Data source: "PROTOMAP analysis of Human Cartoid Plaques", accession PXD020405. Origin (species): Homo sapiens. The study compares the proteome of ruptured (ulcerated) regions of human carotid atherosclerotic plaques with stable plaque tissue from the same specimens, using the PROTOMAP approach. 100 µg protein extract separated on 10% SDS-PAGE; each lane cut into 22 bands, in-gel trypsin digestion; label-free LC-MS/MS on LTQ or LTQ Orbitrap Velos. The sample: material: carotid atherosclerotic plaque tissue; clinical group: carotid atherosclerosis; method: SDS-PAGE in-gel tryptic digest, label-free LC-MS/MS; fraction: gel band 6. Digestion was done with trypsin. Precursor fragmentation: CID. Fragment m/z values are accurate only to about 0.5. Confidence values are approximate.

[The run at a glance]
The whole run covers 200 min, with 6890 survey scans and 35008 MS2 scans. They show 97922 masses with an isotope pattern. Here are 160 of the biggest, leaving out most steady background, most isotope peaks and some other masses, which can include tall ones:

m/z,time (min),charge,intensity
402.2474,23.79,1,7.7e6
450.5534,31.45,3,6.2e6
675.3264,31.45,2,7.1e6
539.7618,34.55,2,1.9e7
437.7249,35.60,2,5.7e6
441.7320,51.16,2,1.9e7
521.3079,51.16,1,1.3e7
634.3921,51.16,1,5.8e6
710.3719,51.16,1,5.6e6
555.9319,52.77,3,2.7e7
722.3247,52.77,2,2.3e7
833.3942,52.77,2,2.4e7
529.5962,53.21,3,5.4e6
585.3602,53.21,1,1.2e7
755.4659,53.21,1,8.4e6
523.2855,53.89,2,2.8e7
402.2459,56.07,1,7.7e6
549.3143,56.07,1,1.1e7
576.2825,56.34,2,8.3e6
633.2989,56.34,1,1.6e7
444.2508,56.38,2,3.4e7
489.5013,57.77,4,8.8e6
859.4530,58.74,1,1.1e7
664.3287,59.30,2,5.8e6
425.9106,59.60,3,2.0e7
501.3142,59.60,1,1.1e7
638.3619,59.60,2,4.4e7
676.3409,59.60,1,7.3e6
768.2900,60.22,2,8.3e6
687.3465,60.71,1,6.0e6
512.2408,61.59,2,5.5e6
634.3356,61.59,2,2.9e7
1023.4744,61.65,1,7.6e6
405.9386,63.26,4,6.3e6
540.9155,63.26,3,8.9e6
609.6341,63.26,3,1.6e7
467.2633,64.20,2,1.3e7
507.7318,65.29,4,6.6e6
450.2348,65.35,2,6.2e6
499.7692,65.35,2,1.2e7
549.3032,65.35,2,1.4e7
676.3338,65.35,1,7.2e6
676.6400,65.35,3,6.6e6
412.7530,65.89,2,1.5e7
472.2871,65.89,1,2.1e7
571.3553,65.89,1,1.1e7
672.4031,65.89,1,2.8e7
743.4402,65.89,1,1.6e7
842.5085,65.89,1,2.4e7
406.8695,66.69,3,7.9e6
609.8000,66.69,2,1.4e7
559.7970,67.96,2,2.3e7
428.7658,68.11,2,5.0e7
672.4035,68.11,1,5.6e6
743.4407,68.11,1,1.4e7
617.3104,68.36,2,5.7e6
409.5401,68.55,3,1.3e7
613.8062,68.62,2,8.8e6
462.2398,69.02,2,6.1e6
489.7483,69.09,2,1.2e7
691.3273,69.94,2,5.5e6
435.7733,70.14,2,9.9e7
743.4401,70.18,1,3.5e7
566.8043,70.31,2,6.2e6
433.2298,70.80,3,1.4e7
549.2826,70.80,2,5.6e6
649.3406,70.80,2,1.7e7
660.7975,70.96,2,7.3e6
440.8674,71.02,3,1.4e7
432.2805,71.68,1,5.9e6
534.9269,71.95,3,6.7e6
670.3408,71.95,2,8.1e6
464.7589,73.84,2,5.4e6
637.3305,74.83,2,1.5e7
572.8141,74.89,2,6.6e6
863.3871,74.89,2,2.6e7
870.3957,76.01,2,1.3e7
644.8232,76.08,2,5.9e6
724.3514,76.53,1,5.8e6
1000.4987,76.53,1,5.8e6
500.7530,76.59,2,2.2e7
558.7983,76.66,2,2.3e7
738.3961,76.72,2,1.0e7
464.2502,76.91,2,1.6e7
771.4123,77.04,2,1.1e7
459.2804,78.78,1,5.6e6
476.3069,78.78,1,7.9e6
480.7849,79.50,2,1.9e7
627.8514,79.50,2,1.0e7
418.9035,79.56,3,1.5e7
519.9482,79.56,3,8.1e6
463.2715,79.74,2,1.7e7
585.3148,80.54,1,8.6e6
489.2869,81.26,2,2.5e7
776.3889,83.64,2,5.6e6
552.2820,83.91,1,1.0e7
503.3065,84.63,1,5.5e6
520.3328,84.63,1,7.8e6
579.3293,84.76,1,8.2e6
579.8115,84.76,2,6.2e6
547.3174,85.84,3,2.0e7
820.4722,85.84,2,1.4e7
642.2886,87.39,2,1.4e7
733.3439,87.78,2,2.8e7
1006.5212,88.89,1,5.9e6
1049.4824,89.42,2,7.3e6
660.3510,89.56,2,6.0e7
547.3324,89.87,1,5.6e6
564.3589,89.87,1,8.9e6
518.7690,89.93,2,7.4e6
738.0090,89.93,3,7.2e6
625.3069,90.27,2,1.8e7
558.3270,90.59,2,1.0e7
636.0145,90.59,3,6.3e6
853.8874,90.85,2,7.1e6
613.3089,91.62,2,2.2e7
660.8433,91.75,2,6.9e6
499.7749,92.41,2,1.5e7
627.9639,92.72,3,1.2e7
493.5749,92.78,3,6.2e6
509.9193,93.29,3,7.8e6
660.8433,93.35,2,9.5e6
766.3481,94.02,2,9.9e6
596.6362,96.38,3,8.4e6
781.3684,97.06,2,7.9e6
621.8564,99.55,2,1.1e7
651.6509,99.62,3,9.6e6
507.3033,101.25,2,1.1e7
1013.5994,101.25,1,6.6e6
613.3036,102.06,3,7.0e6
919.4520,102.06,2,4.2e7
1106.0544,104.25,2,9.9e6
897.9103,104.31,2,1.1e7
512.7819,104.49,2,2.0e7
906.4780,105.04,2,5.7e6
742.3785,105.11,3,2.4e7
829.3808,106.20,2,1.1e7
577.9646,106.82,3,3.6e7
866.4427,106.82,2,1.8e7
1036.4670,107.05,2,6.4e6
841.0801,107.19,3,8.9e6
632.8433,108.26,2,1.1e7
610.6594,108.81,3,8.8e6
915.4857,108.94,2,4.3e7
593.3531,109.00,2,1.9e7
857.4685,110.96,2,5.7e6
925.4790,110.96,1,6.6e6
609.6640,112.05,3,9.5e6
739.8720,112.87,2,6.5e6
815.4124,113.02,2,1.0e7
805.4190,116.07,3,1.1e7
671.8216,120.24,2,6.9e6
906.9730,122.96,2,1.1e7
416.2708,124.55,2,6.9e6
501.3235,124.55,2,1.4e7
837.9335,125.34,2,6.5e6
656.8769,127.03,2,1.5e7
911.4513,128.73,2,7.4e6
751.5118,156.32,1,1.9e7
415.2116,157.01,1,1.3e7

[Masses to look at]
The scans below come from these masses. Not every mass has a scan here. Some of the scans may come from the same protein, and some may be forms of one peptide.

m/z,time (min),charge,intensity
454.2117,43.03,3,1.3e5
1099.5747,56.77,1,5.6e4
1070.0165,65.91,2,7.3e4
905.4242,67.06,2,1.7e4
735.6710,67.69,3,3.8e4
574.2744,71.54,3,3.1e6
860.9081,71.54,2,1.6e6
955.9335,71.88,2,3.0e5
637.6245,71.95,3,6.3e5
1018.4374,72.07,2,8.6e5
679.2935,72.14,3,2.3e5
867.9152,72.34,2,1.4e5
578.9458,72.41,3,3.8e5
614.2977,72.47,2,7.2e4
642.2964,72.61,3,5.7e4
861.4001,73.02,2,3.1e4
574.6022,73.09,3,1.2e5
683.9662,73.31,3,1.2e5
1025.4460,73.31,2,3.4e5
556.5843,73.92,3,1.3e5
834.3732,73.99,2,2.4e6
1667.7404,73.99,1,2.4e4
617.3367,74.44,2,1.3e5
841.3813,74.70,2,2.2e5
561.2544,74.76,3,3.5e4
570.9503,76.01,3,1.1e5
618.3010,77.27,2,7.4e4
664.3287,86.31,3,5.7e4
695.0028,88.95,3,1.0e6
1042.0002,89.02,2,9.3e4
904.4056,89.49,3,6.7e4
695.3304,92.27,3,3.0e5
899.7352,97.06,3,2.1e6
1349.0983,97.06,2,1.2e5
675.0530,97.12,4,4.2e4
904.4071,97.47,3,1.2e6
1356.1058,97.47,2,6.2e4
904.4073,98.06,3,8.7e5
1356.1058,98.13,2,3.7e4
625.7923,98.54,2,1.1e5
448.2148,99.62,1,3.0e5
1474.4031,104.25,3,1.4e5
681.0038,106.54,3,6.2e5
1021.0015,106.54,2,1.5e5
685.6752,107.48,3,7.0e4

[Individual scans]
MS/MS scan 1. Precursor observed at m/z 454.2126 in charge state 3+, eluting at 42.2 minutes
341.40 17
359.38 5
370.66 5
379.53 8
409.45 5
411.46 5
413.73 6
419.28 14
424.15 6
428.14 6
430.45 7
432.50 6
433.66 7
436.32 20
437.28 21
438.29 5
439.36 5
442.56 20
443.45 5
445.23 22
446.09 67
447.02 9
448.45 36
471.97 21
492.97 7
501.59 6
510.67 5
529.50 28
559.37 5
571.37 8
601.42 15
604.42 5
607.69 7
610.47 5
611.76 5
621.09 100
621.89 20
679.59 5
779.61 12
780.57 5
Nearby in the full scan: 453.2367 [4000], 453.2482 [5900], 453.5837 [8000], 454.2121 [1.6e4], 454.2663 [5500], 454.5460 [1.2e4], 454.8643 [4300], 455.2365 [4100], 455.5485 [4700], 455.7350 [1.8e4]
What each peak is: 341.40 y3+; 571.37 y5+; 379.53 y6++; 471.97 y8++; 529.50 y9++; 419.28 b3+; 604.42 b5+; 446.09 b7++; 559.37 b9++; 437.28 b7-H2O++; 448.45 prec-H2O+++
Rank 1: C(+71.04)EDGKWTEPPK (moderate)
From: Coagulation factor XIII B chain (F13B, P05160), if the peptide is right

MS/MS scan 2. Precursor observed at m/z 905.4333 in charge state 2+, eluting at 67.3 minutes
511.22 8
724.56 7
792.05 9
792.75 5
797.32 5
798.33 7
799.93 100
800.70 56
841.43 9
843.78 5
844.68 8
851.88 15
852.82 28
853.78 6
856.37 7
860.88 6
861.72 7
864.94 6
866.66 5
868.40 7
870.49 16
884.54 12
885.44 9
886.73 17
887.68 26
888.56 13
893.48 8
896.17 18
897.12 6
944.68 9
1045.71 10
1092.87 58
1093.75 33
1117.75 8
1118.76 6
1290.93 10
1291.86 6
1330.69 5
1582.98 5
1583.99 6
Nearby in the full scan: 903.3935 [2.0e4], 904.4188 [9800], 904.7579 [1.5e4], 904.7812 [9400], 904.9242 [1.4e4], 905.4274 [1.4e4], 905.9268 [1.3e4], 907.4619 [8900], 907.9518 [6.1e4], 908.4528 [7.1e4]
What each peak is: 724.56 y7+; 887.68 y8+; 944.68 y9+; 1045.71 y10+; 1290.93 y12+; 1582.98 y14+; 792.05 y14++; 856.37 y15++; 866.66 b7+; 870.49 y8-NH3+; 888.56 y8+ 13C; 1291.86 y12+ 13C; 1583.99 y14+ 13C
Rank 1: VQYEC(+71.04)ATGYYTAGGKK (low)
From: Coagulation factor XIII B chain (F13B, P05160), if the peptide is right

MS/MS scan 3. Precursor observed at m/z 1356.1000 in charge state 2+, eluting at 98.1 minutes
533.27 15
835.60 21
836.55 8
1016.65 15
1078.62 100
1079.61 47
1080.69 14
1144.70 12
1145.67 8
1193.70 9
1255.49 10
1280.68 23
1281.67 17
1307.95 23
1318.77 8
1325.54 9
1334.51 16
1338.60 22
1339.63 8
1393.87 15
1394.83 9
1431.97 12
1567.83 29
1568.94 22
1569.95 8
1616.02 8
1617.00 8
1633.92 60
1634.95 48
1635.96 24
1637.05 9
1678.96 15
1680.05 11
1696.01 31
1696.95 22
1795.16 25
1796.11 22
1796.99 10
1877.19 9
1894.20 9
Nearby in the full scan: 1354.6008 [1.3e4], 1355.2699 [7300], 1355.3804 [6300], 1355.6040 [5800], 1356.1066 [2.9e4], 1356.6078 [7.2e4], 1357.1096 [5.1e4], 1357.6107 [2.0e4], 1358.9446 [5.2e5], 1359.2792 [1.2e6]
What each peak is: 533.27 y4+; 835.60 y7+; 1078.62 y9+; 1193.70 y10+; 1280.68 y11+; 1393.87 y12+; 1567.83 y13+; 1696.01 y14+; 1894.20 y16+; 1255.49 y22++; 1016.65 b10+; 1144.70 b11+; 1318.77 b12+; 1431.97 b13+; 1633.92 b15+; 836.55 y7+ 13C; 1079.61 y9+ 13C; 1145.67 b11+ 13C; 1281.67 y11+ 13C; 1394.83 y12+ 13C; 1568.94 y13+ 13C; 1634.95 b15+ 13C; 1696.95 y14+ 13C
Rank 1: TTGGKDEEVVQC(+71.04)LSDGWSSQPTC(+57.02)R (low)
From: Coagulation factor XIII B chain (F13B, P05160), if the peptide is right

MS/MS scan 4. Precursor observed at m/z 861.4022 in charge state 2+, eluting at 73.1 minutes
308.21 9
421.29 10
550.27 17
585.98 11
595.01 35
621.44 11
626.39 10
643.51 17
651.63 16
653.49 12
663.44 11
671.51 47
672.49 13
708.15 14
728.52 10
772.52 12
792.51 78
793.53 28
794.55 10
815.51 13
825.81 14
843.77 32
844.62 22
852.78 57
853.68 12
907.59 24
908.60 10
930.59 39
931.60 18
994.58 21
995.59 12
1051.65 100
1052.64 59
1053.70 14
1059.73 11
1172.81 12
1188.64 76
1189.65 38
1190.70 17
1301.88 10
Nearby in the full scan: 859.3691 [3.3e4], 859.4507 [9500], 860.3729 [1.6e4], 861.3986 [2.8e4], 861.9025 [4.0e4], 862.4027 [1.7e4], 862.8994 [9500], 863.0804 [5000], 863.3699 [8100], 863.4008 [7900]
What each peak is: 550.27 y4+; 663.44 y5+; 792.51 y6+; 907.59 y7+; 994.58 y8+; 1051.65 y9+; 1188.64 y10+; 595.01 y10++; 651.63 y11++; 708.15 y12++; 308.21 b3+; 421.29 b4+; 671.51 b6+; 728.52 b7+; 815.51 b8+; 930.59 b9+; 1059.73 b10+; 1172.81 b11+; 585.98 y10-H2O++; 653.49 b6-H2O+; 643.51 a6+; 852.78 prec-H2O++; 672.49 b6+ 13C; 793.53 y6+ 13C; 908.60 y7+ 13C; 931.60 b9+ 13C; 995.59 y8+ 13C; 1052.64 y9+ 13C; 1189.65 y10+ 13C
Rank 1: SGYLLHGSN(+0.98)EITC(+57.02)NR (very high)
From: Coagulation factor XIII B chain (F13B, P05160)

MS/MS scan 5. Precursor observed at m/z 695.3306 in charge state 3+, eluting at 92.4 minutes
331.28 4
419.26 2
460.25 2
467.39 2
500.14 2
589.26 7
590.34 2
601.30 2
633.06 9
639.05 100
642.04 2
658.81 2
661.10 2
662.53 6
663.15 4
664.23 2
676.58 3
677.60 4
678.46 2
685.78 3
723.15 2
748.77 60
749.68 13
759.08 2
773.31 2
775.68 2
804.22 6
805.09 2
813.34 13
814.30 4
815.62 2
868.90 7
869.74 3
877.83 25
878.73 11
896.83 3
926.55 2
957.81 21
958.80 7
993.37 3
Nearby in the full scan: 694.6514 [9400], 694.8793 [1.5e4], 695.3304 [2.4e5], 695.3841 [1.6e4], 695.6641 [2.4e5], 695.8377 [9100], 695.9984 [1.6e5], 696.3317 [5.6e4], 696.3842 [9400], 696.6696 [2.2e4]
What each peak is: 748.77 y14++; 813.34 y15++; 877.83 y16++; 957.81 y17++; 639.05 y17+++; 331.28 b3+; 460.25 b4+; 589.26 b5+; 633.06 y17-H2O+++ or y17-NH3+++; 590.34 b5+ 13C
Rank 1: VAC(+57.02)EEPPFIEN(+0.98)GAANLHSK (low); alternatively VAC(+57.02)EEPPFIENGAAN(+0.98)LHSK (very low)
Positional isomers that this scan does not fully resolve.
From: Coagulation factor XIII B chain (F13B, P05160), if the peptide is right

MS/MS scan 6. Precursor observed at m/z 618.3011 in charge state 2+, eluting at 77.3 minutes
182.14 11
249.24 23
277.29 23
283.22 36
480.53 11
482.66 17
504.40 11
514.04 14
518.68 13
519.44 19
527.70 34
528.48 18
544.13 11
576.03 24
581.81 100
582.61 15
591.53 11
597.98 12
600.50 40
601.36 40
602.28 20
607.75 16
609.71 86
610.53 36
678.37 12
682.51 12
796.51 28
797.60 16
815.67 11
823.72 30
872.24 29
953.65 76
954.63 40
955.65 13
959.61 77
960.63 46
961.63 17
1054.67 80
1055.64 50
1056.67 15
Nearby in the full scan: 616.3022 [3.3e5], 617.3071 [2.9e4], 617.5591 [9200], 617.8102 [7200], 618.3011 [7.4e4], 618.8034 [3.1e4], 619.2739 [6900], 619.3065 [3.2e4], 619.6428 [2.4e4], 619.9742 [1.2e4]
What each peak is: 182.14 y1+; 283.22 y2+; 682.51 y6+; 796.51 y7+; 959.61 y8+; 480.53 y8++; 277.29 b2+; 953.65 b8+; 1054.67 b9+; 249.24 a2+; 609.71 prec-H2O++; 797.60 y7+ 13C; 954.63 b8+ 13C; 960.63 y8+ 13C; 1055.64 b9+ 13C
Rank 1: IYYNGDKVTY (very high)
From: Coagulation factor XIII B chain (F13B, P05160)

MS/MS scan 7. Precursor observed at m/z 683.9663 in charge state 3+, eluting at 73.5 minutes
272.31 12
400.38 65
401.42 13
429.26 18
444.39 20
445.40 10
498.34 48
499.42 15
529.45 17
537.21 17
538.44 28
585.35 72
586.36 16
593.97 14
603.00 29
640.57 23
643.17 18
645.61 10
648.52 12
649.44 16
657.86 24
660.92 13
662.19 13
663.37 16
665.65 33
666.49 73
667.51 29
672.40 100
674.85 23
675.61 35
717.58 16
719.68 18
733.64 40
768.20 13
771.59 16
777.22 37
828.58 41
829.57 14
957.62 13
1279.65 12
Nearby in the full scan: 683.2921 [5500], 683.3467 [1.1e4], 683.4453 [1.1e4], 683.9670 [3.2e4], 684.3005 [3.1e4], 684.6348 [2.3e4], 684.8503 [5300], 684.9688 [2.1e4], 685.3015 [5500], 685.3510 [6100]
What each peak is: 272.31 y2+; 498.34 y4+; 585.35 y5+; 771.59 y6+; 828.58 y7+; 957.62 y8+; 717.58 b6+; 1279.65 b11+; 640.57 b11++; 733.64 b12++; 777.22 b13++; 538.44 b9-H2O++; 603.00 b10-H2O++; 768.20 b13-H2O++ or y13++; 499.42 y4+ 13C; 586.36 y5+ 13C; 829.57 y7+ 13C
Rank 1: QEEQTTC(+71.04)TTEGWSPEPR (moderate)
From: Coagulation factor XIII B chain (F13B, P05160), if the peptide is right

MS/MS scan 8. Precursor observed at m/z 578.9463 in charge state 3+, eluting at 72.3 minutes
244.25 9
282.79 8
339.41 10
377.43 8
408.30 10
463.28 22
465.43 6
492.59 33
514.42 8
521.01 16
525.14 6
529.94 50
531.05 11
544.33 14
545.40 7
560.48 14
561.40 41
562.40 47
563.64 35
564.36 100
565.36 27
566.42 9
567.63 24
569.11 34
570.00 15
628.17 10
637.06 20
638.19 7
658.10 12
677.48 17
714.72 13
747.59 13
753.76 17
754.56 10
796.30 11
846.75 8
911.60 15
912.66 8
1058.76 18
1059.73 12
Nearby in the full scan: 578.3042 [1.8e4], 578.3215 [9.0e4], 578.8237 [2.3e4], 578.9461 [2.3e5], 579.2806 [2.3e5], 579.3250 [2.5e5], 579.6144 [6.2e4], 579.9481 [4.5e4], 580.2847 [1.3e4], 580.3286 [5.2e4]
What each peak is: 463.28 y3+; 564.36 y4+; 282.79 y4++; 677.48 y5+; 339.41 y5++; 658.10 y11++; 714.72 y12++; 796.30 y13++; 408.30 b8++; 465.43 b9++; 1058.76 b10+; 529.94 b10++; 637.06 b12++; 525.14 y13-H2O+++; 911.60 b9-H2O+; 521.01 b10-H2O++; 628.17 b12-H2O++; 565.36 y4+ 13C; 912.66 b9-H2O+ 13C; 1059.73 b10+ 13C
Rank 1: SGYLLHGSNEITC(+71.04)NR (moderate)
From: Coagulation factor XIII B chain (F13B, P05160), if the peptide is right

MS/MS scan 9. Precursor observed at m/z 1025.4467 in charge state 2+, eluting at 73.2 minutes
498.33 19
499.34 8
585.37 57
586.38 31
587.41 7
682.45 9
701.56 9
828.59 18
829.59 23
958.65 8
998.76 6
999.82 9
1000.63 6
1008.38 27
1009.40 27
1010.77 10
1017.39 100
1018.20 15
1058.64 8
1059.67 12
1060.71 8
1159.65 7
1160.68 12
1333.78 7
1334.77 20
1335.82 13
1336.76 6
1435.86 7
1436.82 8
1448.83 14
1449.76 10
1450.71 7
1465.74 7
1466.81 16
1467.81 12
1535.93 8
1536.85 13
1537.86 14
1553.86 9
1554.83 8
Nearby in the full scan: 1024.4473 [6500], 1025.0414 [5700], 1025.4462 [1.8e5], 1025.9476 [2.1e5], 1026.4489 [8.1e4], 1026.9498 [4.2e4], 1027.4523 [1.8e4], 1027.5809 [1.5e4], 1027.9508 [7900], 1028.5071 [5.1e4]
What each peak is: 585.37 y5+; 828.59 y7+; 1058.64 y9+; 1159.65 y10+; 1333.78 y11+; 1535.93 y13+; 1465.74 b12+; 498.33 y4+ or b4-NH3+; 1017.39 prec-NH3++
Rank 1: QEEQTTC(+71.04)TTEGWSPEPR (low)
From: Coagulation factor XIII B chain (F13B, P05160), if the peptide is right

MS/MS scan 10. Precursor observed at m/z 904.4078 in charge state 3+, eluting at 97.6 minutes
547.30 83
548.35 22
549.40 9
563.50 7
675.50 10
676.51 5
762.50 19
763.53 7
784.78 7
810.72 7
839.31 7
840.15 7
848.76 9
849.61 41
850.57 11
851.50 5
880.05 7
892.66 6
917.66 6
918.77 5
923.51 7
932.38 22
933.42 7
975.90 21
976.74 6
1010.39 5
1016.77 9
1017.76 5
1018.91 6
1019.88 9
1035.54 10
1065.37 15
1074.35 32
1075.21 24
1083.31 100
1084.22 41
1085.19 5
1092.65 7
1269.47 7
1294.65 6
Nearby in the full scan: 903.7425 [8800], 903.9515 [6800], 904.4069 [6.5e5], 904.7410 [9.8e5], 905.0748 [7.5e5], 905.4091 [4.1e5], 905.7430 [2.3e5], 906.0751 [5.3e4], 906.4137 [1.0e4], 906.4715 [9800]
What each peak is: 547.30 y4+; 675.50 y5+; 762.50 y6+; 849.61 y7+; 1035.54 y8+; 1092.65 y9+; 1294.65 y11+; 784.78 y13++; 848.76 y14++; 917.66 b9+; 1016.77 b10+; 810.72 b15++; 932.38 b17++; 975.90 b18++; 1083.31 b20++; 1269.47 b23++; 1074.35 b20-H2O++; 548.35 y4+ 13C; 676.51 y5+ 13C; 763.53 y6+ 13C; 850.57 y7+ 13C; 1017.76 b10+ 13C
Rank 1: TTGGKDEEVVQC(+57.02)LSDGWSSQPTC(+71.04)R (very low)
From: Coagulation factor XIII B chain (F13B, P05160), if the peptide is right

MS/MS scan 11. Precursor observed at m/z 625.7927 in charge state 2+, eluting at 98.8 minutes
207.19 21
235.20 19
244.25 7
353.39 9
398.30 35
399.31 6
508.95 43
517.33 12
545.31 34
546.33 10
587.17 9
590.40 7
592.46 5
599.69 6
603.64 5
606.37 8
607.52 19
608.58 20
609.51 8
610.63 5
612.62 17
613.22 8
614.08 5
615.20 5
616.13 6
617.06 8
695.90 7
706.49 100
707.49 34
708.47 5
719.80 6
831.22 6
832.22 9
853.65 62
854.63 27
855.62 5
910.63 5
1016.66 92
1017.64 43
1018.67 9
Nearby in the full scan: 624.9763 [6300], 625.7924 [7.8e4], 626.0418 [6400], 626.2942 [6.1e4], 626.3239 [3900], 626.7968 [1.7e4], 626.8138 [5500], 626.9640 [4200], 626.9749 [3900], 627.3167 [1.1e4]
What each peak is: 706.49 y6+; 853.65 y7+; 1016.66 y8+; 508.95 y8++; 235.20 b2+; 398.30 b3+; 545.31 b4+; 244.25 y2-H2O+; 592.46 y5-NH3+; 207.19 a2+; 517.33 a4+; 617.06 prec-H2O++; 399.31 b3+ 13C; 546.33 b4+ 13C; 707.49 y6+ 13C; 854.63 y7+ 13C; 1017.64 y8+ 13C
Rank 1: SFYFPM(+15.99)SIDK (high)
From: Coagulation factor XIII B chain (F13B, P05160)

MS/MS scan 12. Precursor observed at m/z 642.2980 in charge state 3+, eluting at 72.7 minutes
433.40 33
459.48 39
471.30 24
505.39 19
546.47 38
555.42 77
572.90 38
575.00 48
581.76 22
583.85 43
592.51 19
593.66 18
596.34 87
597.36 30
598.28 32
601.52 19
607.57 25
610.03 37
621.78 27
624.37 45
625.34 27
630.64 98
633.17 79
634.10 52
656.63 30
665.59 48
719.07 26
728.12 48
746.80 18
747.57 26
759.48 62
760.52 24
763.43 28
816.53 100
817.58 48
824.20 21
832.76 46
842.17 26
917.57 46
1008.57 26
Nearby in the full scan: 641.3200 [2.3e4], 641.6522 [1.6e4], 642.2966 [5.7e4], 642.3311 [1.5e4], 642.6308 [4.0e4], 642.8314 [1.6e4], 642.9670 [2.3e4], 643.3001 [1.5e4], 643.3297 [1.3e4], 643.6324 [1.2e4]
What each peak is: 433.40 y5+; 596.34 y6+; 759.48 y7+; 816.53 y8+; 917.57 y9+; 459.48 y9++; 581.76 y11++; 728.12 y13++; 471.30 b4+; 763.43 b6+; 1008.57 b8+; 555.42 b9++; 583.85 b10++; 665.59 b11++; 746.80 b12++; 719.07 y13-H2O++; 656.63 b11-H2O++; 824.20 b14-H2O++; 597.36 y6+ 13C; 760.52 y7+ 13C; 817.58 y8+ 13C
Rank 1: DKVQYEC(+71.04)ATGYYTAGGK (moderate)
From: Coagulation factor XIII B chain (F13B, P05160), if the peptide is right

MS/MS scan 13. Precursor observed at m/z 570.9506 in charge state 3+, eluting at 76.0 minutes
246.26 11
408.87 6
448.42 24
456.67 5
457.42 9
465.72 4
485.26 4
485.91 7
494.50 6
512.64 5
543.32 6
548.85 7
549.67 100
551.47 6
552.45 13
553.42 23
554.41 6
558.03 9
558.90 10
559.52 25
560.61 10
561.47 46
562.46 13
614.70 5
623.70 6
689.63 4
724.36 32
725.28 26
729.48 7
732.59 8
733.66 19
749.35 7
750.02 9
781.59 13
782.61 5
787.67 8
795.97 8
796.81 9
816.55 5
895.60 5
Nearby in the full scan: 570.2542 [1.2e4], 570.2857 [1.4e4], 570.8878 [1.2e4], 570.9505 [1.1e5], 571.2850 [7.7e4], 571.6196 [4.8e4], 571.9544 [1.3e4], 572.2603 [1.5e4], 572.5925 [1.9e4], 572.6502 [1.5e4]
What each peak is: none made
Rank 1: no reliable match

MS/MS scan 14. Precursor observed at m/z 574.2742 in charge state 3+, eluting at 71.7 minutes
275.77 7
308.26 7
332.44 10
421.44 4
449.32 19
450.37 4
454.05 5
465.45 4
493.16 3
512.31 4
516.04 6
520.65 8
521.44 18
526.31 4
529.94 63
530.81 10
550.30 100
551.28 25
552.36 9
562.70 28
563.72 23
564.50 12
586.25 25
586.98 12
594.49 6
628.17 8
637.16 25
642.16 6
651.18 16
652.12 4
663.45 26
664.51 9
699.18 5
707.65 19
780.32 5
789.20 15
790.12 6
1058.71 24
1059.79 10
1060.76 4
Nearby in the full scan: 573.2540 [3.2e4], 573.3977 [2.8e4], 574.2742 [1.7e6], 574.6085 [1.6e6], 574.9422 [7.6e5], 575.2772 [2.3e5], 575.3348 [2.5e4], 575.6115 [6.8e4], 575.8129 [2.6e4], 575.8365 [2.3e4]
Compared with scan 4, the neutral mass is about 0.99 Da lighter. Recurring here: that scan's b3+, b4+, y4+, y5+ and y11++.
What each peak is: 449.32 y3+; 550.30 y4+; 275.77 y4++; 663.45 y5+; 332.44 y5++; 454.05 y7++; 594.49 y10++; 651.18 y11++; 707.65 y12++; 789.20 y13++; 308.26 b3+; 421.44 b4+; 465.45 b9++; 1058.71 b10+; 529.94 b10++; 586.25 b11++; 637.16 b12++; 628.17 b12-H2O++; 450.37 y3+ 13C; 551.28 y4+ 13C; 664.51 y5+ 13C; 1059.79 b10+ 13C
Rank 1: SGYLLHGSNEITC(+57.02)NR (very high)
From: Coagulation factor XIII B chain (F13B, P05160)

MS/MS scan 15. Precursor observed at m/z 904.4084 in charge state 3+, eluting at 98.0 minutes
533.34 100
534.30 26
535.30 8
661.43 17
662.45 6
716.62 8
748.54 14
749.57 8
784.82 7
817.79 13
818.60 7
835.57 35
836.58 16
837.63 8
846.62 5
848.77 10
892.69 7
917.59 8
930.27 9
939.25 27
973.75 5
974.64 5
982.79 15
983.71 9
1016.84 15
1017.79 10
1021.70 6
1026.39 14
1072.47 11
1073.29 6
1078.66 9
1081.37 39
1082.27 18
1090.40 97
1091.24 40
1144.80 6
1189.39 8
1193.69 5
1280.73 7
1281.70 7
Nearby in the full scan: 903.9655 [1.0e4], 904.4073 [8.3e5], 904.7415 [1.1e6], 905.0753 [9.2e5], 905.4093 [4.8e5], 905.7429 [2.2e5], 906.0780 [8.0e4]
What each peak is: 533.34 y4+; 661.43 y5+; 748.54 y6+; 835.57 y7+; 1021.70 y8+; 1078.66 y9+; 1193.69 y10+; 1280.73 y11+; 848.77 y14++; 917.59 b9+; 1144.80 b11+; 716.62 b13++; 817.79 b15++; 939.25 b17++; 982.79 b18++; 1026.39 b19++; 1090.40 b20++; 930.27 b17-H2O++; 973.75 b18-H2O++; 1081.37 b20-H2O++; 1189.39 b22++ or y20-H2O++; 534.30 y4+ 13C; 662.45 y5+ 13C; 749.57 y6+ 13C; 836.58 y7+ 13C
Rank 1: TTGGKDEEVVQC(+71.04)LSDGWSSQPTC(+57.02)R (moderate)
From: Coagulation factor XIII B chain (F13B, P05160), if the peptide is right

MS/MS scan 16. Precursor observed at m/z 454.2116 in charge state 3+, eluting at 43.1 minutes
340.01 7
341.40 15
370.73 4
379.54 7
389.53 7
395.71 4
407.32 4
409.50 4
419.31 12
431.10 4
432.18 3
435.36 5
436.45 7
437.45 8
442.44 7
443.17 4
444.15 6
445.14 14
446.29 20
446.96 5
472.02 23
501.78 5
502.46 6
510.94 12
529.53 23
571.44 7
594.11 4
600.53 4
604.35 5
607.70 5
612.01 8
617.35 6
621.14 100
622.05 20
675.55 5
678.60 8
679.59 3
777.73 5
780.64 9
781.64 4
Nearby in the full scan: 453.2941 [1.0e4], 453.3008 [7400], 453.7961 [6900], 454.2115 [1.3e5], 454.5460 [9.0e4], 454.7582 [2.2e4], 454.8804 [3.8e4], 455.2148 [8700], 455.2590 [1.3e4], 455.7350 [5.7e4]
What each peak is: 341.40 y3+; 571.44 y5+; 472.02 y8++; 529.53 y9++; 594.11 y10++; 419.31 b3+; 604.35 b5+; 446.29 b7++; 510.94 b8++
Rank 1: C(+71.04)EDGKWTEPPK (high)
From: Coagulation factor XIII B chain (F13B, P05160)

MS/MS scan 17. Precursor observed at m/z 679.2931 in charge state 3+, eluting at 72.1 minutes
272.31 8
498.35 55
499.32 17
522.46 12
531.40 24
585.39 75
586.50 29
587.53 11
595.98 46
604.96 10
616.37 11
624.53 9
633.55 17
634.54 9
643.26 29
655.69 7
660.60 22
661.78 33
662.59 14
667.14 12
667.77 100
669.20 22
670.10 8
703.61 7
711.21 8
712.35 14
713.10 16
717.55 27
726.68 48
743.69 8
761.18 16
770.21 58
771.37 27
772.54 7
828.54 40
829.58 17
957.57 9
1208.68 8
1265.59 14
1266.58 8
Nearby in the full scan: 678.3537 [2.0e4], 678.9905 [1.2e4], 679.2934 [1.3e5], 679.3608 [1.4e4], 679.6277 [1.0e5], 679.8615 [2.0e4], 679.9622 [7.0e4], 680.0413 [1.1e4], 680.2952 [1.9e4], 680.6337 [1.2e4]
What each peak is: 272.31 y2+; 498.35 y4+; 585.39 y5+; 828.54 y7+; 957.57 y8+; 660.60 y11++; 711.21 y12++; 616.37 b5+; 1208.68 b10+; 604.96 b10++; 1265.59 b11+; 633.55 b11++; 726.68 b12++; 770.21 b13++; 531.40 b9-H2O++; 595.98 b10-H2O++; 624.53 b11-H2O++; 717.55 b12-H2O++ or b6+; 761.18 b13-H2O++ or y13++; 499.32 y4+ 13C; 586.50 y5+ 13C; 829.58 y7+ 13C; 1266.58 b11+ 13C
Rank 1: QEEQTTC(+57.02)TTEGWSPEPR (very high)
From: Coagulation factor XIII B chain (F13B, P05160)

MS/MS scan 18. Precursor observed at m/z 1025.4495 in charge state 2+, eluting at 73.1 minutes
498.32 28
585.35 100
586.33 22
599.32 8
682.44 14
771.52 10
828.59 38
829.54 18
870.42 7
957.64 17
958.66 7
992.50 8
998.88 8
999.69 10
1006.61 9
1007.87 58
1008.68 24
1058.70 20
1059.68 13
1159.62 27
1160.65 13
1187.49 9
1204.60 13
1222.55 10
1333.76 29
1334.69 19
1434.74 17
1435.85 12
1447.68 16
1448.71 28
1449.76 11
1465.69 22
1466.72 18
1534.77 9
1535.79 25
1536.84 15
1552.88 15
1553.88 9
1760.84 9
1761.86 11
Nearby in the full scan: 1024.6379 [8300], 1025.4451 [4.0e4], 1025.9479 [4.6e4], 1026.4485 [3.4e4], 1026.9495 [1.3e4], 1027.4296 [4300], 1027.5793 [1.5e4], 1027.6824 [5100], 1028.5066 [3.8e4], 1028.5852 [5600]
Compared with scan 17, the neutral mass is about 14.03 Da heavier. The peaks in common include scan 17's y5+, y7+ and y8+. Moved by the same mass: that scan's b10+ to 1222.55.
What each peak is: 585.35 y5+; 771.52 y6+; 828.59 y7+; 957.64 y8+; 1058.70 y9+; 1159.62 y10+; 1333.76 y11+; 1434.74 y12+; 1535.79 y13+; 992.50 b8+; 1222.55 b10+; 1465.69 b12+; 1552.88 b13+; 599.32 b5-NH3+; 1204.60 b10-H2O+; 1447.68 b12-H2O+; 1448.71 b12-NH3+; 1534.77 b13-H2O+; 1760.84 b15-H2O+; 1761.86 b15-NH3+; 498.32 y4+ or b4-NH3+; 586.33 y5+ 13C; 829.54 y7+ 13C; 958.66 y8+ 13C; 1059.68 y9+ 13C; 1160.65 y10+ 13C; 1334.69 y11+ 13C; 1435.85 y12+ 13C; 1449.76 b12-NH3+ 13C; 1466.72 b12+ 13C; 1536.84 y13+ 13C; 1553.88 b13+ 13C
Rank 1: QEEQTTC(+71.04)TTEGWSPEPR (moderate)
From: Coagulation factor XIII B chain (F13B, P05160), if the peptide is right

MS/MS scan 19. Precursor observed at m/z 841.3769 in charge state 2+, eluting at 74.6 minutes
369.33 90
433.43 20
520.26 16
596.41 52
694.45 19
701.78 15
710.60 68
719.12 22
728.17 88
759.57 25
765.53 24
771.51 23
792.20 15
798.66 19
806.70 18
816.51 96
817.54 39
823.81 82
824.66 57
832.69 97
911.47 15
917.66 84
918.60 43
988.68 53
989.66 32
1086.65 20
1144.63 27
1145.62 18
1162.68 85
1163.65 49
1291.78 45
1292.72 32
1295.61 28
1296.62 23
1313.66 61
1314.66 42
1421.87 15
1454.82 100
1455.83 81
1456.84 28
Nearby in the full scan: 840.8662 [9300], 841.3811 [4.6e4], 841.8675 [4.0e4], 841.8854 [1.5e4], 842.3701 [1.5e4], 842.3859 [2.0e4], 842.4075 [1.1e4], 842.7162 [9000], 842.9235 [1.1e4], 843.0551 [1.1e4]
What each peak is: 433.43 y5+; 596.41 y6+; 759.57 y7+; 816.51 y8+; 917.66 y9+; 988.68 y10+; 1162.68 y11+; 1291.78 y12+; 1454.82 y13+; 728.17 y13++; 792.20 y14++; 520.26 b4+; 694.45 b5+; 765.53 b6+; 1086.65 b9+; 1421.87 b12+; 1144.63 y11-H2O+; 719.12 y13-H2O++; 832.69 prec-H2O++; 817.54 y8+ 13C; 918.60 y9+ 13C; 989.66 y10+ 13C; 1163.65 y11+ 13C; 1292.72 y12+ 13C; 1455.83 y13+ 13C
Rank 1: VQYEC(+71.04)ATGYYTAGGK (high)
From: Coagulation factor XIII B chain (F13B, P05160)

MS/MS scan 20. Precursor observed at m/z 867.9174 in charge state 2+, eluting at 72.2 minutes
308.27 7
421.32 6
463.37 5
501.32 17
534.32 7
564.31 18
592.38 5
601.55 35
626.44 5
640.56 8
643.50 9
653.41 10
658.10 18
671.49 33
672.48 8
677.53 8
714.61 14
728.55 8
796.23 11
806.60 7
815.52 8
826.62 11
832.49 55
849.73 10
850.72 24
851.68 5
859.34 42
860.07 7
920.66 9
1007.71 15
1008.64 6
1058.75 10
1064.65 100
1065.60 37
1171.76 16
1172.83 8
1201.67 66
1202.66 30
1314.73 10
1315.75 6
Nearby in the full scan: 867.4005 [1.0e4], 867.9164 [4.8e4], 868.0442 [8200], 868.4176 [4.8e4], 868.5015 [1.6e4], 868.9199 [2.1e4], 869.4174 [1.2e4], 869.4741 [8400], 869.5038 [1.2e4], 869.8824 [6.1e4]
Against scan 14, this peptide measures about 14.02 Da heavier. The peaks in common include that scan's b3+, b4+ and b10+. Moved by the same mass, divided by the ion's charge: that scan's y3+ to 463.37, y4+ to 564.31, y5+ to 677.53, y10++ to 601.55, y11++ to 658.10.
What each peak is: 463.37 y3+; 564.31 y4+; 677.53 y5+; 806.60 y6+; 920.66 y7+; 1007.71 y8+; 1064.65 y9+; 1201.67 y10+; 601.55 y10++; 1314.73 y11+; 658.10 y11++; 714.61 y12++; 796.23 y13++; 308.27 b3+; 421.32 b4+; 534.32 b5+; 671.49 b6+; 728.55 b7+; 815.52 b8+; 1058.75 b10+; 1171.76 b11+; 592.38 y10-H2O++; 653.41 b6-H2O+; 643.50 a6+; 859.34 prec-H2O++; 672.48 b6+ 13C; 1008.64 y8+ 13C; 1065.60 y9+ 13C; 1172.83 b11+ 13C; 1202.66 y10+ 13C; 1315.75 y11+ 13C
Rank 1: SGYLLHGSNEITC(+71.04)NR (moderate)
From: Coagulation factor XIII B chain (F13B, P05160), if the peptide is right

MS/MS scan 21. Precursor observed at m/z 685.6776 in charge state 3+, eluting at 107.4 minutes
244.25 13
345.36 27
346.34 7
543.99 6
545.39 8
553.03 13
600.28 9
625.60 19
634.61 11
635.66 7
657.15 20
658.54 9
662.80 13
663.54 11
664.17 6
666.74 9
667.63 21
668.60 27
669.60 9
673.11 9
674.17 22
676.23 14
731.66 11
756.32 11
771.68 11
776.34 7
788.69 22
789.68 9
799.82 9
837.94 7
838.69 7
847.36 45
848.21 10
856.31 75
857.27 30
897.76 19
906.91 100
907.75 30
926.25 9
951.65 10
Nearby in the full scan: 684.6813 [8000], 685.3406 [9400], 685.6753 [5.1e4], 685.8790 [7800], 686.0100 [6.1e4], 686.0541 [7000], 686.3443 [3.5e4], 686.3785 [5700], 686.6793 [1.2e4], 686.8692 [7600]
What each peak is: 244.25 y2+; 345.36 y3+; 545.39 y5+; 731.66 y6+; 788.69 y7+; 951.65 y8+; 663.54 y11++; 553.03 b9++; 634.61 b10++; 756.32 b12++; 799.82 b13++; 856.31 b14++; 906.91 b15++; 543.99 b9-H2O++; 625.60 b10-H2O++; 897.76 b15-H2O++; 789.68 y7+ 13C
Rank 1: KTEEVE(+14.02)C(+57.02)LTYGWSLTPK (very low); alternatively KTEE(+14.02)VEC(+57.02)LTYGWSLTPK (very low); alternatively KTE(+14.02)EVEC(+57.02)LTYGWSLTPK (very low)
Positional isomers that this scan does not fully resolve.
From: Coagulation factor XIII B chain (F13B, P05160)

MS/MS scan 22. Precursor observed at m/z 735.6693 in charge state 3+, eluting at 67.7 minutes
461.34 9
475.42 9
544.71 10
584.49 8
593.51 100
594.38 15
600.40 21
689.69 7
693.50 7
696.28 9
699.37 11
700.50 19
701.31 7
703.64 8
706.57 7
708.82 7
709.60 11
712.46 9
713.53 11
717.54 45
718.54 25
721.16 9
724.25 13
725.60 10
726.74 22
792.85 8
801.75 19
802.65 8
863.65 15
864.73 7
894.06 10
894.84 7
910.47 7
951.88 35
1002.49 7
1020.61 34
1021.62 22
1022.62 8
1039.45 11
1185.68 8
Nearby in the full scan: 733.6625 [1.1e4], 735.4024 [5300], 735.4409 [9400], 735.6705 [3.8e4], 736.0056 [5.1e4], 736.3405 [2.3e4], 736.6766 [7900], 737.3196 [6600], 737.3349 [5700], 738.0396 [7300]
Relative to scan 16, this peptide measures about 844.37 Da heavier. Shifted by that mass, divided by the ion's charge: scan 16's y3+ to 1185.68 (y10+ here), y8++ to 894.06 (y15++ here), y9++ to 951.88 (y16++ here).
What each peak is: 461.34 y4+; 703.64 y6+; 863.65 y7+; 1185.68 y10+; 593.51 y10++; 708.82 y12++; 801.75 y13++; 894.06 y15++; 951.88 y16++; 1020.61 b8+; 584.49 y10-H2O++; 1002.49 b8-H2O+; 864.73 y7+ 13C; 1021.62 b8+ 13C
Rank 1: C(+57.02)E(+14.02)DGKWTEPPKC(+57.02)IEGQEK (moderate); alternatively C(+57.02)ED(+14.02)GKWTEPPKC(+57.02)IEGQEK (very low)
Positional isomers that this scan does not fully resolve.
From: Coagulation factor XIII B chain (F13B, P05160)

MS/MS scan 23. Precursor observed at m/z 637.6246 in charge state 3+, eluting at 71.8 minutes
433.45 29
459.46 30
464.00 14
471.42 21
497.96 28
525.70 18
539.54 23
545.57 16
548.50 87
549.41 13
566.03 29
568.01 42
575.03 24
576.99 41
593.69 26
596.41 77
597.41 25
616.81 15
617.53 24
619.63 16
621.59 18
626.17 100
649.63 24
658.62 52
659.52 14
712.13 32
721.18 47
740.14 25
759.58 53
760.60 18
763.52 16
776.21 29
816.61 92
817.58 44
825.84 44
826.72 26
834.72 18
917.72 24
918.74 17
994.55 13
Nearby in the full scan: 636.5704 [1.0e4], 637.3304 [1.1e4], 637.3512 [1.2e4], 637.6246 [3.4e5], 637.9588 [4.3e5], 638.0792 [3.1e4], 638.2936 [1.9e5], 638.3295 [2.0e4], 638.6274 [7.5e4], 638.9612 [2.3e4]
Compared with scan 19, this peptide measures about 229.11 Da heavier. The peaks in common include scan 19's y5+, y6+, y7+, y8+ and y9+. Moved by the same mass: that scan's b6+ to 994.55 (b8+ here).
What each peak is: 433.45 y5+; 596.41 y6+; 759.58 y7+; 816.61 y8+; 917.72 y9+; 459.46 y9++; 575.03 y11++; 721.18 y13++; 834.72 y15++; 471.42 b4+; 763.52 b6+; 994.55 b8+; 497.96 b8++; 548.50 b9++; 576.99 b10++; 658.62 b11++; 740.14 b12++; 776.21 y14-H2O++; 539.54 b9-H2O++; 568.01 b10-H2O++; 649.63 b11-H2O++; 597.41 y6+ 13C; 760.60 y7+ 13C; 817.58 y8+ 13C; 918.74 y9+ 13C
Rank 1: DKVQYEC(+57.02)ATGYYTAGGK (very high)
From: Coagulation factor XIII B chain (F13B, P05160)

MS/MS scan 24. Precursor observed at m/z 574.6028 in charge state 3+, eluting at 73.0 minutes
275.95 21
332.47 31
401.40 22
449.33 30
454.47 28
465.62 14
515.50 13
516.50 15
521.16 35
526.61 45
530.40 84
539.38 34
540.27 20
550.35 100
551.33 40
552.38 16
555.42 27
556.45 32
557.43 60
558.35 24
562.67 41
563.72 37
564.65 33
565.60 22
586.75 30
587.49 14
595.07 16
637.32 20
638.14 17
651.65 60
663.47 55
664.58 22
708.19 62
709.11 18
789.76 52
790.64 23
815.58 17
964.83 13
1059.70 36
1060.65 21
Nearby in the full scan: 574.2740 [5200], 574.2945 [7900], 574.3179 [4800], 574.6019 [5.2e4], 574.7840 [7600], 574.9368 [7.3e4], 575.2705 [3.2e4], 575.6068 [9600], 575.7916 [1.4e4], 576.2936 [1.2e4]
Same neutral mass as scan 4, at another charge and at about the same time. The peaks in common include scan 4's b8+, b10+, y4+, y5+, y10++, y11++ and y12++.
What each peak is: 449.33 y3+; 550.35 y4+; 275.95 y4++; 663.47 y5+; 332.47 y5++; 454.47 y7++; 526.61 y9++; 595.07 y10++; 651.65 y11++; 708.19 y12++; 789.76 y13++; 815.58 b8+; 1059.70 b10+; 530.40 b10++; 637.32 b12++; 516.50 b5-H2O+; 551.33 y4+ 13C; 664.58 y5+ 13C; 1060.65 b10+ 13C
Rank 1: SGYLLHGSN(+0.98)EITC(+57.02)NR (high)
From: Coagulation factor XIII B chain (F13B, P05160)

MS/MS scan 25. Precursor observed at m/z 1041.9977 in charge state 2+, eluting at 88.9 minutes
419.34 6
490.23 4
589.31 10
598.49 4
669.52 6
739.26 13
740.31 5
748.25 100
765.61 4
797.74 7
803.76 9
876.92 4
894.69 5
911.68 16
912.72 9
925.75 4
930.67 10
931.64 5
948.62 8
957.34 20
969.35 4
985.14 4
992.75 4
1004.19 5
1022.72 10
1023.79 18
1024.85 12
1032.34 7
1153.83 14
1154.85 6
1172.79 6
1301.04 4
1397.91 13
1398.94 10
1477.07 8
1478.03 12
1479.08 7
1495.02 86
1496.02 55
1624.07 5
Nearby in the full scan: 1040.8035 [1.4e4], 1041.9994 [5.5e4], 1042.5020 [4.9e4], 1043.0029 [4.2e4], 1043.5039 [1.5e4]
What each peak is: 598.49 y5+; 669.52 y6+; 797.74 y8+; 911.68 y9+; 1153.83 y11+; 1301.04 y12+; 1397.91 y13+; 1495.02 y14+; 748.25 y14++; 1624.07 y15+; 957.34 y17++; 992.75 y18++; 589.31 b5+; 930.67 b8+; 1172.79 b10+; 925.75 b17++; 969.35 b18++; 894.69 y9-NH3+; 1022.72 y10-H2O+; 1023.79 y10-NH3+; 1477.07 y14-H2O+; 1478.03 y14-NH3+; 739.26 y14-H2O++; 803.76 y15-H2O++; 765.61 b7-H2O+; 931.64 b8+ 13C; 1024.85 y10-NH3+ 13C; 1398.94 y13+ 13C; 1479.08 y14-NH3+ 13C; 1496.02 y14+ 13C
Rank 1: VAC(+57.02)EEPPFIENGAANLHSK (very high)
From: Coagulation factor XIII B chain (F13B, P05160)

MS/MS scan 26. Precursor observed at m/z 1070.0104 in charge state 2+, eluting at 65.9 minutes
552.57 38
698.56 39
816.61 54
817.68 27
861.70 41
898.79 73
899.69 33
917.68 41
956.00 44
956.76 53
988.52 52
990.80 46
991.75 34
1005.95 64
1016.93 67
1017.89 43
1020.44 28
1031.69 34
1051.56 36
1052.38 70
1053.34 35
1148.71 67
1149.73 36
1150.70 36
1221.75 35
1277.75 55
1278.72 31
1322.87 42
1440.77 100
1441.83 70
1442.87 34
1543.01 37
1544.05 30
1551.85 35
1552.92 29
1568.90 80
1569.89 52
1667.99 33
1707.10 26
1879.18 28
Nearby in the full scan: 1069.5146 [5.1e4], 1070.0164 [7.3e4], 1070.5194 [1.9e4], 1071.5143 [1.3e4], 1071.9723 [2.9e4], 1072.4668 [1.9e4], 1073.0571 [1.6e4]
What each peak is: 816.61 y8+; 917.68 y9+; 988.52 y10+; 1148.71 y11+; 1277.75 y12+; 1440.77 y13+; 1568.90 y14+; 1667.99 y15+; 898.79 y16++; 1020.44 y18++; 698.56 b6+; 861.70 b7+; 990.80 b8+; 1150.70 b9+; 1221.75 b10+; 1322.87 b11+; 1543.01 b13+; 552.57 b5-H2O+; 817.68 y8+ 13C; 991.75 b8+ 13C; 1149.73 y11+ 13C; 1278.72 y12+ 13C; 1441.83 y13+ 13C; 1544.05 b13+ 13C; 1569.89 y14+ 13C
Rank 1: VKDKVQYEC(+57.02)ATGYYTAGGK as its M+1 isotope (high)
From: Coagulation factor XIII B chain (F13B, P05160)

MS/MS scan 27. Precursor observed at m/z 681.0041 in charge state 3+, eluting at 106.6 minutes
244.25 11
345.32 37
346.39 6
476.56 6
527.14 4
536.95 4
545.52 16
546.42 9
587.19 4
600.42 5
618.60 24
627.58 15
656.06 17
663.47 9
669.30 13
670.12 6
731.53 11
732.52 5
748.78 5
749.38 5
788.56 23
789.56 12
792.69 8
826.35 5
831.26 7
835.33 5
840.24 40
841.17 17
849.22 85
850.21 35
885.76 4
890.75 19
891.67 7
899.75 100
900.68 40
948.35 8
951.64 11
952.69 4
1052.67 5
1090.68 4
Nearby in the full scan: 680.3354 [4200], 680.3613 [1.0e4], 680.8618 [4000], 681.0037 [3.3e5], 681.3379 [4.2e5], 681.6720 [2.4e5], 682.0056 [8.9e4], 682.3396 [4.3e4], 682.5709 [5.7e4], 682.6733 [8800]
What each peak is: 244.25 y2+; 345.32 y3+; 545.52 y5+; 731.53 y6+; 788.56 y7+; 951.64 y8+; 476.56 y8++; 1052.67 y9+; 527.14 y9++; 663.47 y11++; 1090.68 b9+; 627.58 b10++; 656.06 b11++; 792.69 b13++; 849.22 b14++; 899.75 b15++; 536.95 b9-H2O++; 618.60 b10-H2O++; 840.24 b14-H2O++; 890.75 b15-H2O++; 732.52 y6+ 13C; 789.56 y7+ 13C; 952.69 y8+ 13C
Rank 1: KTEEVEC(+57.02)LTYGWSLTPK (very high)
From: Coagulation factor XIII B chain (F13B, P05160)

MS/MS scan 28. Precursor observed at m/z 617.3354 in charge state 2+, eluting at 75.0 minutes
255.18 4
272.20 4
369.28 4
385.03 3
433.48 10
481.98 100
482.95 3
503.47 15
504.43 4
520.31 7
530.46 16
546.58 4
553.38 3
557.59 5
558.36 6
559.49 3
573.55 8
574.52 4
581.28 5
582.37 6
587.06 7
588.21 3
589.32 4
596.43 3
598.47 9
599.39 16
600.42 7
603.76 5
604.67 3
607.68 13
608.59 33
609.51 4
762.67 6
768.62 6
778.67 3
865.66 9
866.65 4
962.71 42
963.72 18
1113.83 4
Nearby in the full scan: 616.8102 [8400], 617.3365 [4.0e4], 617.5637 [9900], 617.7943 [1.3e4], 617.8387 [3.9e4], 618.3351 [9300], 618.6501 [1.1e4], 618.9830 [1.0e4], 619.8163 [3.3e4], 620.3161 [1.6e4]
What each peak is: 558.36 y5+; 768.62 y7+; 385.03 y7++; 865.66 y8+; 433.48 y8++; 962.71 y9+; 481.98 y9++; 530.46 y10++; 272.20 b2+; 369.28 b3+; 608.59 prec-H2O++; 866.65 y8+ 13C; 963.72 y9+ 13C
Rank 1: C(+71.04)PPPPLPINSK (high)
From: Coagulation factor XIII B chain (F13B, P05160)

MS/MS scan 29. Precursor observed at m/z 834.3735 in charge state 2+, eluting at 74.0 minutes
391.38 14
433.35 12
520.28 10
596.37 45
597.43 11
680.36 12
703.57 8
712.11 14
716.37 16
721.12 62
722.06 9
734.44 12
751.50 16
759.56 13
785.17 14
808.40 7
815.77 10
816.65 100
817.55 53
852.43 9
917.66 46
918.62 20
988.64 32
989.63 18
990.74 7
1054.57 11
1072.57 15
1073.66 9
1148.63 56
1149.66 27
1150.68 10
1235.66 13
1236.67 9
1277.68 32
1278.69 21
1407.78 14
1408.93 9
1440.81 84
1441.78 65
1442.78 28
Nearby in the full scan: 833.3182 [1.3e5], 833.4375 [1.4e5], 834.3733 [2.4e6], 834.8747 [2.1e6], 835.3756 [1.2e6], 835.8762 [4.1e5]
Against scan 19, the neutral mass is about 14.01 Da lighter. Shared peaks include scan 19's b4+, y5+, y6+, y7+, y8+, y9+ and y10+. Shifted by that mass: scan 19's b5+ to 680.36, b6+ to 751.50, b9+ to 1072.57, b12+ to 1407.78, y11+ to 1148.63.
What each peak is: 433.35 y5+; 596.37 y6+; 759.56 y7+; 816.65 y8+; 917.66 y9+; 988.64 y10+; 1148.63 y11+; 1277.68 y12+; 1440.81 y13+; 721.12 y13++; 785.17 y14++; 391.38 b3+; 520.28 b4+; 680.36 b5+; 751.50 b6+; 852.43 b7+; 1072.57 b9+; 1235.66 b10+; 1407.78 b12+; 712.11 y13-H2O++; 734.44 b6-NH3+; 1054.57 b9-H2O+; 597.43 y6+ 13C; 817.55 y8+ 13C; 918.62 y9+ 13C; 989.63 y10+ 13C; 1073.66 b9+ 13C; 1149.66 y11+ 13C; 1236.67 b10+ 13C; 1278.69 y12+ 13C; 1408.93 b12+ 13C; 1441.78 y13+ 13C
Rank 1: VQYEC(+57.02)ATGYYTAGGK (very high)
From: Coagulation factor XIII B chain (F13B, P05160)

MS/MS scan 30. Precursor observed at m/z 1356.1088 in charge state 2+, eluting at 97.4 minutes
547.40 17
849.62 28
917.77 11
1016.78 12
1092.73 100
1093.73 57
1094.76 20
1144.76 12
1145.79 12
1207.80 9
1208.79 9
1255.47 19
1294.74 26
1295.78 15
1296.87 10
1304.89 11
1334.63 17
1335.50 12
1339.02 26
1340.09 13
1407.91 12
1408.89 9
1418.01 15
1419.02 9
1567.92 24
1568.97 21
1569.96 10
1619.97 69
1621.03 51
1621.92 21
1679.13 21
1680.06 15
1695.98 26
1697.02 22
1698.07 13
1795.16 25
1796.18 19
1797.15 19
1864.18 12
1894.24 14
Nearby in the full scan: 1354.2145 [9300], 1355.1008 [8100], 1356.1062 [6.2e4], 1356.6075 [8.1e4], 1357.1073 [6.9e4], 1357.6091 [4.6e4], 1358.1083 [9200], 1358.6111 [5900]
What each peak is: 547.40 y4+; 849.62 y7+; 1092.73 y9+; 1207.80 y10+; 1294.74 y11+; 1407.91 y12+; 1567.92 y13+; 1695.98 y14+; 1795.16 y15+; 1894.24 y16+; 1255.47 y22++; 917.77 b9+; 1016.78 b10+; 1144.76 b11+; 1304.89 b12+; 1418.01 b13+; 1619.97 b15+; 1093.73 y9+ 13C; 1295.78 y11+ 13C; 1408.89 y12+ 13C; 1419.02 b13+ 13C; 1568.97 y13+ 13C; 1621.03 b15+ 13C; 1697.02 y14+ 13C; 1796.18 y15+ 13C
Rank 1: TTGGKDEEVVQC(+57.02)LSDGWSSQPTC(+57.02)R(+14.02) (very low)
From: Coagulation factor XIII B chain (F13B, P05160), if the peptide is right

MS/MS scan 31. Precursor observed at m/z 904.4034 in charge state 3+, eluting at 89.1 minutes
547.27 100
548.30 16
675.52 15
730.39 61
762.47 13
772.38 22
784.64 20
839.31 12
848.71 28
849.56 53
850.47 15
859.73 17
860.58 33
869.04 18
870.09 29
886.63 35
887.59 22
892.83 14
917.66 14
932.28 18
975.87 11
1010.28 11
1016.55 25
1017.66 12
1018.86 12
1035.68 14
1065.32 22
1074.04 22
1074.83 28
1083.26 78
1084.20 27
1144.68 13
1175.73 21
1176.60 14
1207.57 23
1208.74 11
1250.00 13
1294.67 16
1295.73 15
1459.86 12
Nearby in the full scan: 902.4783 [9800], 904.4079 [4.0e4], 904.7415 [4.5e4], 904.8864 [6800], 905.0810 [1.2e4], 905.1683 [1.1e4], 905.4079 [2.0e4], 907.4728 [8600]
What each peak is: 547.27 y4+; 675.52 y5+; 762.47 y6+; 849.56 y7+; 1035.68 y8+; 1207.57 y10+; 1294.67 y11+; 784.64 y13++; 848.71 y14++; 917.66 b9+; 1016.55 b10+; 1144.68 b11+; 932.28 b17++; 975.87 b18++; 1083.26 b20++; 1074.04 b20-H2O++; 839.31 b16++ or y14-H2O++; 548.30 y4+ 13C; 850.47 y7+ 13C; 1017.66 b10+ 13C; 1208.74 y10+ 13C; 1295.73 y11+ 13C
Rank 1: TTGGKDEEVVQC(+57.02)LSDGWSSQPTC(+71.04)R (very low)
From: Coagulation factor XIII B chain (F13B, P05160), if the peptide is right

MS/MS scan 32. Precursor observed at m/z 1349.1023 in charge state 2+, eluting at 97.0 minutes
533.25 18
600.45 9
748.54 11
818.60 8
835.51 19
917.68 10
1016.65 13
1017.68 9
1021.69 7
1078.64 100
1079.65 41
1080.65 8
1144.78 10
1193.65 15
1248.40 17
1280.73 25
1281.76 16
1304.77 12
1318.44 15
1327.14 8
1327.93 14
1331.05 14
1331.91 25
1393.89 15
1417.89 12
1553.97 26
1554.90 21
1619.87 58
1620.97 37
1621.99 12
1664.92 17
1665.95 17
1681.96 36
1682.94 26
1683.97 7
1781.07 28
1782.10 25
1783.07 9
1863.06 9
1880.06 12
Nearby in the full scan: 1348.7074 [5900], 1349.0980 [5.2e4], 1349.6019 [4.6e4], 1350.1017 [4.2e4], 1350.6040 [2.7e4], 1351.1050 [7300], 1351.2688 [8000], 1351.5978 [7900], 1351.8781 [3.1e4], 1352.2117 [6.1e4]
What each peak is: 748.54 y6+; 835.51 y7+; 1021.69 y8+; 1078.64 y9+; 1193.65 y10+; 1280.73 y11+; 1393.89 y12+; 1553.97 y13+; 1681.96 y14+; 1781.07 y15+; 1880.06 y16+; 1248.40 y22++; 917.68 b9+; 1016.65 b10+; 1144.78 b11+; 1304.77 b12+; 1417.89 b13+; 1619.87 b15+; 1863.06 b17+; 1664.92 y14-NH3+; 1017.68 b10+ 13C; 1079.65 y9+ 13C; 1281.76 y11+ 13C; 1554.90 y13+ 13C; 1620.97 b15+ 13C; 1665.95 y14-NH3+ 13C; 1682.94 y14+ 13C; 1782.10 y15+ 13C
Rank 1: TTGGKDEEVVQC(+57.02)LSDGWSSQPTC(+57.02)R (very high)
From: Coagulation factor XIII B chain (F13B, P05160)

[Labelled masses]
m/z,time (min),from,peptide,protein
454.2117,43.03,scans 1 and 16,C(+71.04)EDGKWTEPPK,F13B
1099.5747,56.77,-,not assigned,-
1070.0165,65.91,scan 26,VKDKVQYEC(+57.02)ATGYYTAGGK as its M+1 isotope,F13B
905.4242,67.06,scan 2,VQYEC(+71.04)ATGYYTAGGKK (only a guess),"F13B, if the peptide is right"
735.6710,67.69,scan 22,C(+57.02)E(+14.02)DGKWTEPPKC(+57.02)IEGQEK (site uncertain),F13B
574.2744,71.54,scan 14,SGYLLHGSNEITC(+57.02)NR,F13B
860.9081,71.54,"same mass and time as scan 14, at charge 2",SGYLLHGSNEITC(+57.02)NR,F13B
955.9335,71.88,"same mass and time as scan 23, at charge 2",DKVQYEC(+57.02)ATGYYTAGGK,F13B
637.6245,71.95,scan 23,DKVQYEC(+57.02)ATGYYTAGGK,F13B
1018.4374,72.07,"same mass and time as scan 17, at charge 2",QEEQTTC(+57.02)TTEGWSPEPR,F13B
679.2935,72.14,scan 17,QEEQTTC(+57.02)TTEGWSPEPR,F13B
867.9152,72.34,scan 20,SGYLLHGSNEITC(+71.04)NR (uncertain),"F13B, if the peptide is right"
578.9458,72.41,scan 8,SGYLLHGSNEITC(+71.04)NR (uncertain),"F13B, if the peptide is right"
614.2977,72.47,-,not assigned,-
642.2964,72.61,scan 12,DKVQYEC(+71.04)ATGYYTAGGK (uncertain),"F13B, if the peptide is right"
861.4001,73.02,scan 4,SGYLLHGSN(+0.98)EITC(+57.02)NR,F13B
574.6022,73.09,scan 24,SGYLLHGSN(+0.98)EITC(+57.02)NR,F13B
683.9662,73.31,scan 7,QEEQTTC(+71.04)TTEGWSPEPR (uncertain),"F13B, if the peptide is right"
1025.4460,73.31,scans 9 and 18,QEEQTTC(+71.04)TTEGWSPEPR (uncertain),"F13B, if the peptide is right"
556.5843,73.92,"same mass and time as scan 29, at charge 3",VQYEC(+57.02)ATGYYTAGGK,F13B
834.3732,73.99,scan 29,VQYEC(+57.02)ATGYYTAGGK,F13B
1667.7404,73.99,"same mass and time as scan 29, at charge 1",VQYEC(+57.02)ATGYYTAGGK,F13B
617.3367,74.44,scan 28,C(+71.04)PPPPLPINSK,F13B
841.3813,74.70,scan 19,VQYEC(+71.04)ATGYYTAGGK,F13B
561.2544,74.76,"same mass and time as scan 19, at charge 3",VQYEC(+71.04)ATGYYTAGGK,F13B
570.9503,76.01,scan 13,not assigned,-
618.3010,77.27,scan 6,IYYNGDKVTY,F13B
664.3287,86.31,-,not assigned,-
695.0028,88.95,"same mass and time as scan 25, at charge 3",VAC(+57.02)EEPPFIENGAANLHSK,F13B
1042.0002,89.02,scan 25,VAC(+57.02)EEPPFIENGAANLHSK,F13B
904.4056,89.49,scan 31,TTGGKDEEVVQC(+57.02)LSDGWSSQPTC(+71.04)R (only a guess),"F13B, if the peptide is right"
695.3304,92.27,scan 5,VAC(+57.02)EEPPFIEN(+0.98)GAANLHSK (uncertain),"F13B, if the peptide is right"
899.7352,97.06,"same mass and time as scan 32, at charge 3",TTGGKDEEVVQC(+57.02)LSDGWSSQPTC(+57.02)R,F13B
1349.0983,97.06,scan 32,TTGGKDEEVVQC(+57.02)LSDGWSSQPTC(+57.02)R,F13B
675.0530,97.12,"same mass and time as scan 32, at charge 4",TTGGKDEEVVQC(+57.02)LSDGWSSQPTC(+57.02)R,F13B
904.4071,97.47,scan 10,TTGGKDEEVVQC(+57.02)LSDGWSSQPTC(+71.04)R (only a guess),"F13B, if the peptide is right"
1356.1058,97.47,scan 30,TTGGKDEEVVQC(+57.02)LSDGWSSQPTC(+57.02)R(+14.02) (only a guess),"F13B, if the peptide is right"
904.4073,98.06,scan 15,TTGGKDEEVVQC(+71.04)LSDGWSSQPTC(+57.02)R (uncertain),"F13B, if the peptide is right"
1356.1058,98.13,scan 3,TTGGKDEEVVQC(+71.04)LSDGWSSQPTC(+57.02)R (only a guess),"F13B, if the peptide is right"
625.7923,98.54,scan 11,SFYFPM(+15.99)SIDK,F13B
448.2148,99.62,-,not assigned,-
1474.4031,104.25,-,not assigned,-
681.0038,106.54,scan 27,KTEEVEC(+57.02)LTYGWSLTPK,F13B
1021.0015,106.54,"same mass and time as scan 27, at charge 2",KTEEVEC(+57.02)LTYGWSLTPK,F13B
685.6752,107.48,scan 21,KTEEVE(+14.02)C(+57.02)LTYGWSLTPK (site uncertain),F13B

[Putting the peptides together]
- Scans 4, 6, 11, 14, 16, 17, 19, 21, 22, 23, 24, 25, 26, 27, 28, 29 and 32: 13 peptides of Coagulation factor XIII B chain (F13B, P05160). These scans cover residues 44-53, 70-86, 124-147, 172-207, 274-284, 316-362 and 366-380 of its 661 residues. Scans 1, 2, 3, 5, 7, 8, 9, 10, 12, 15, 18, 20, 30 and 31 may belong here too.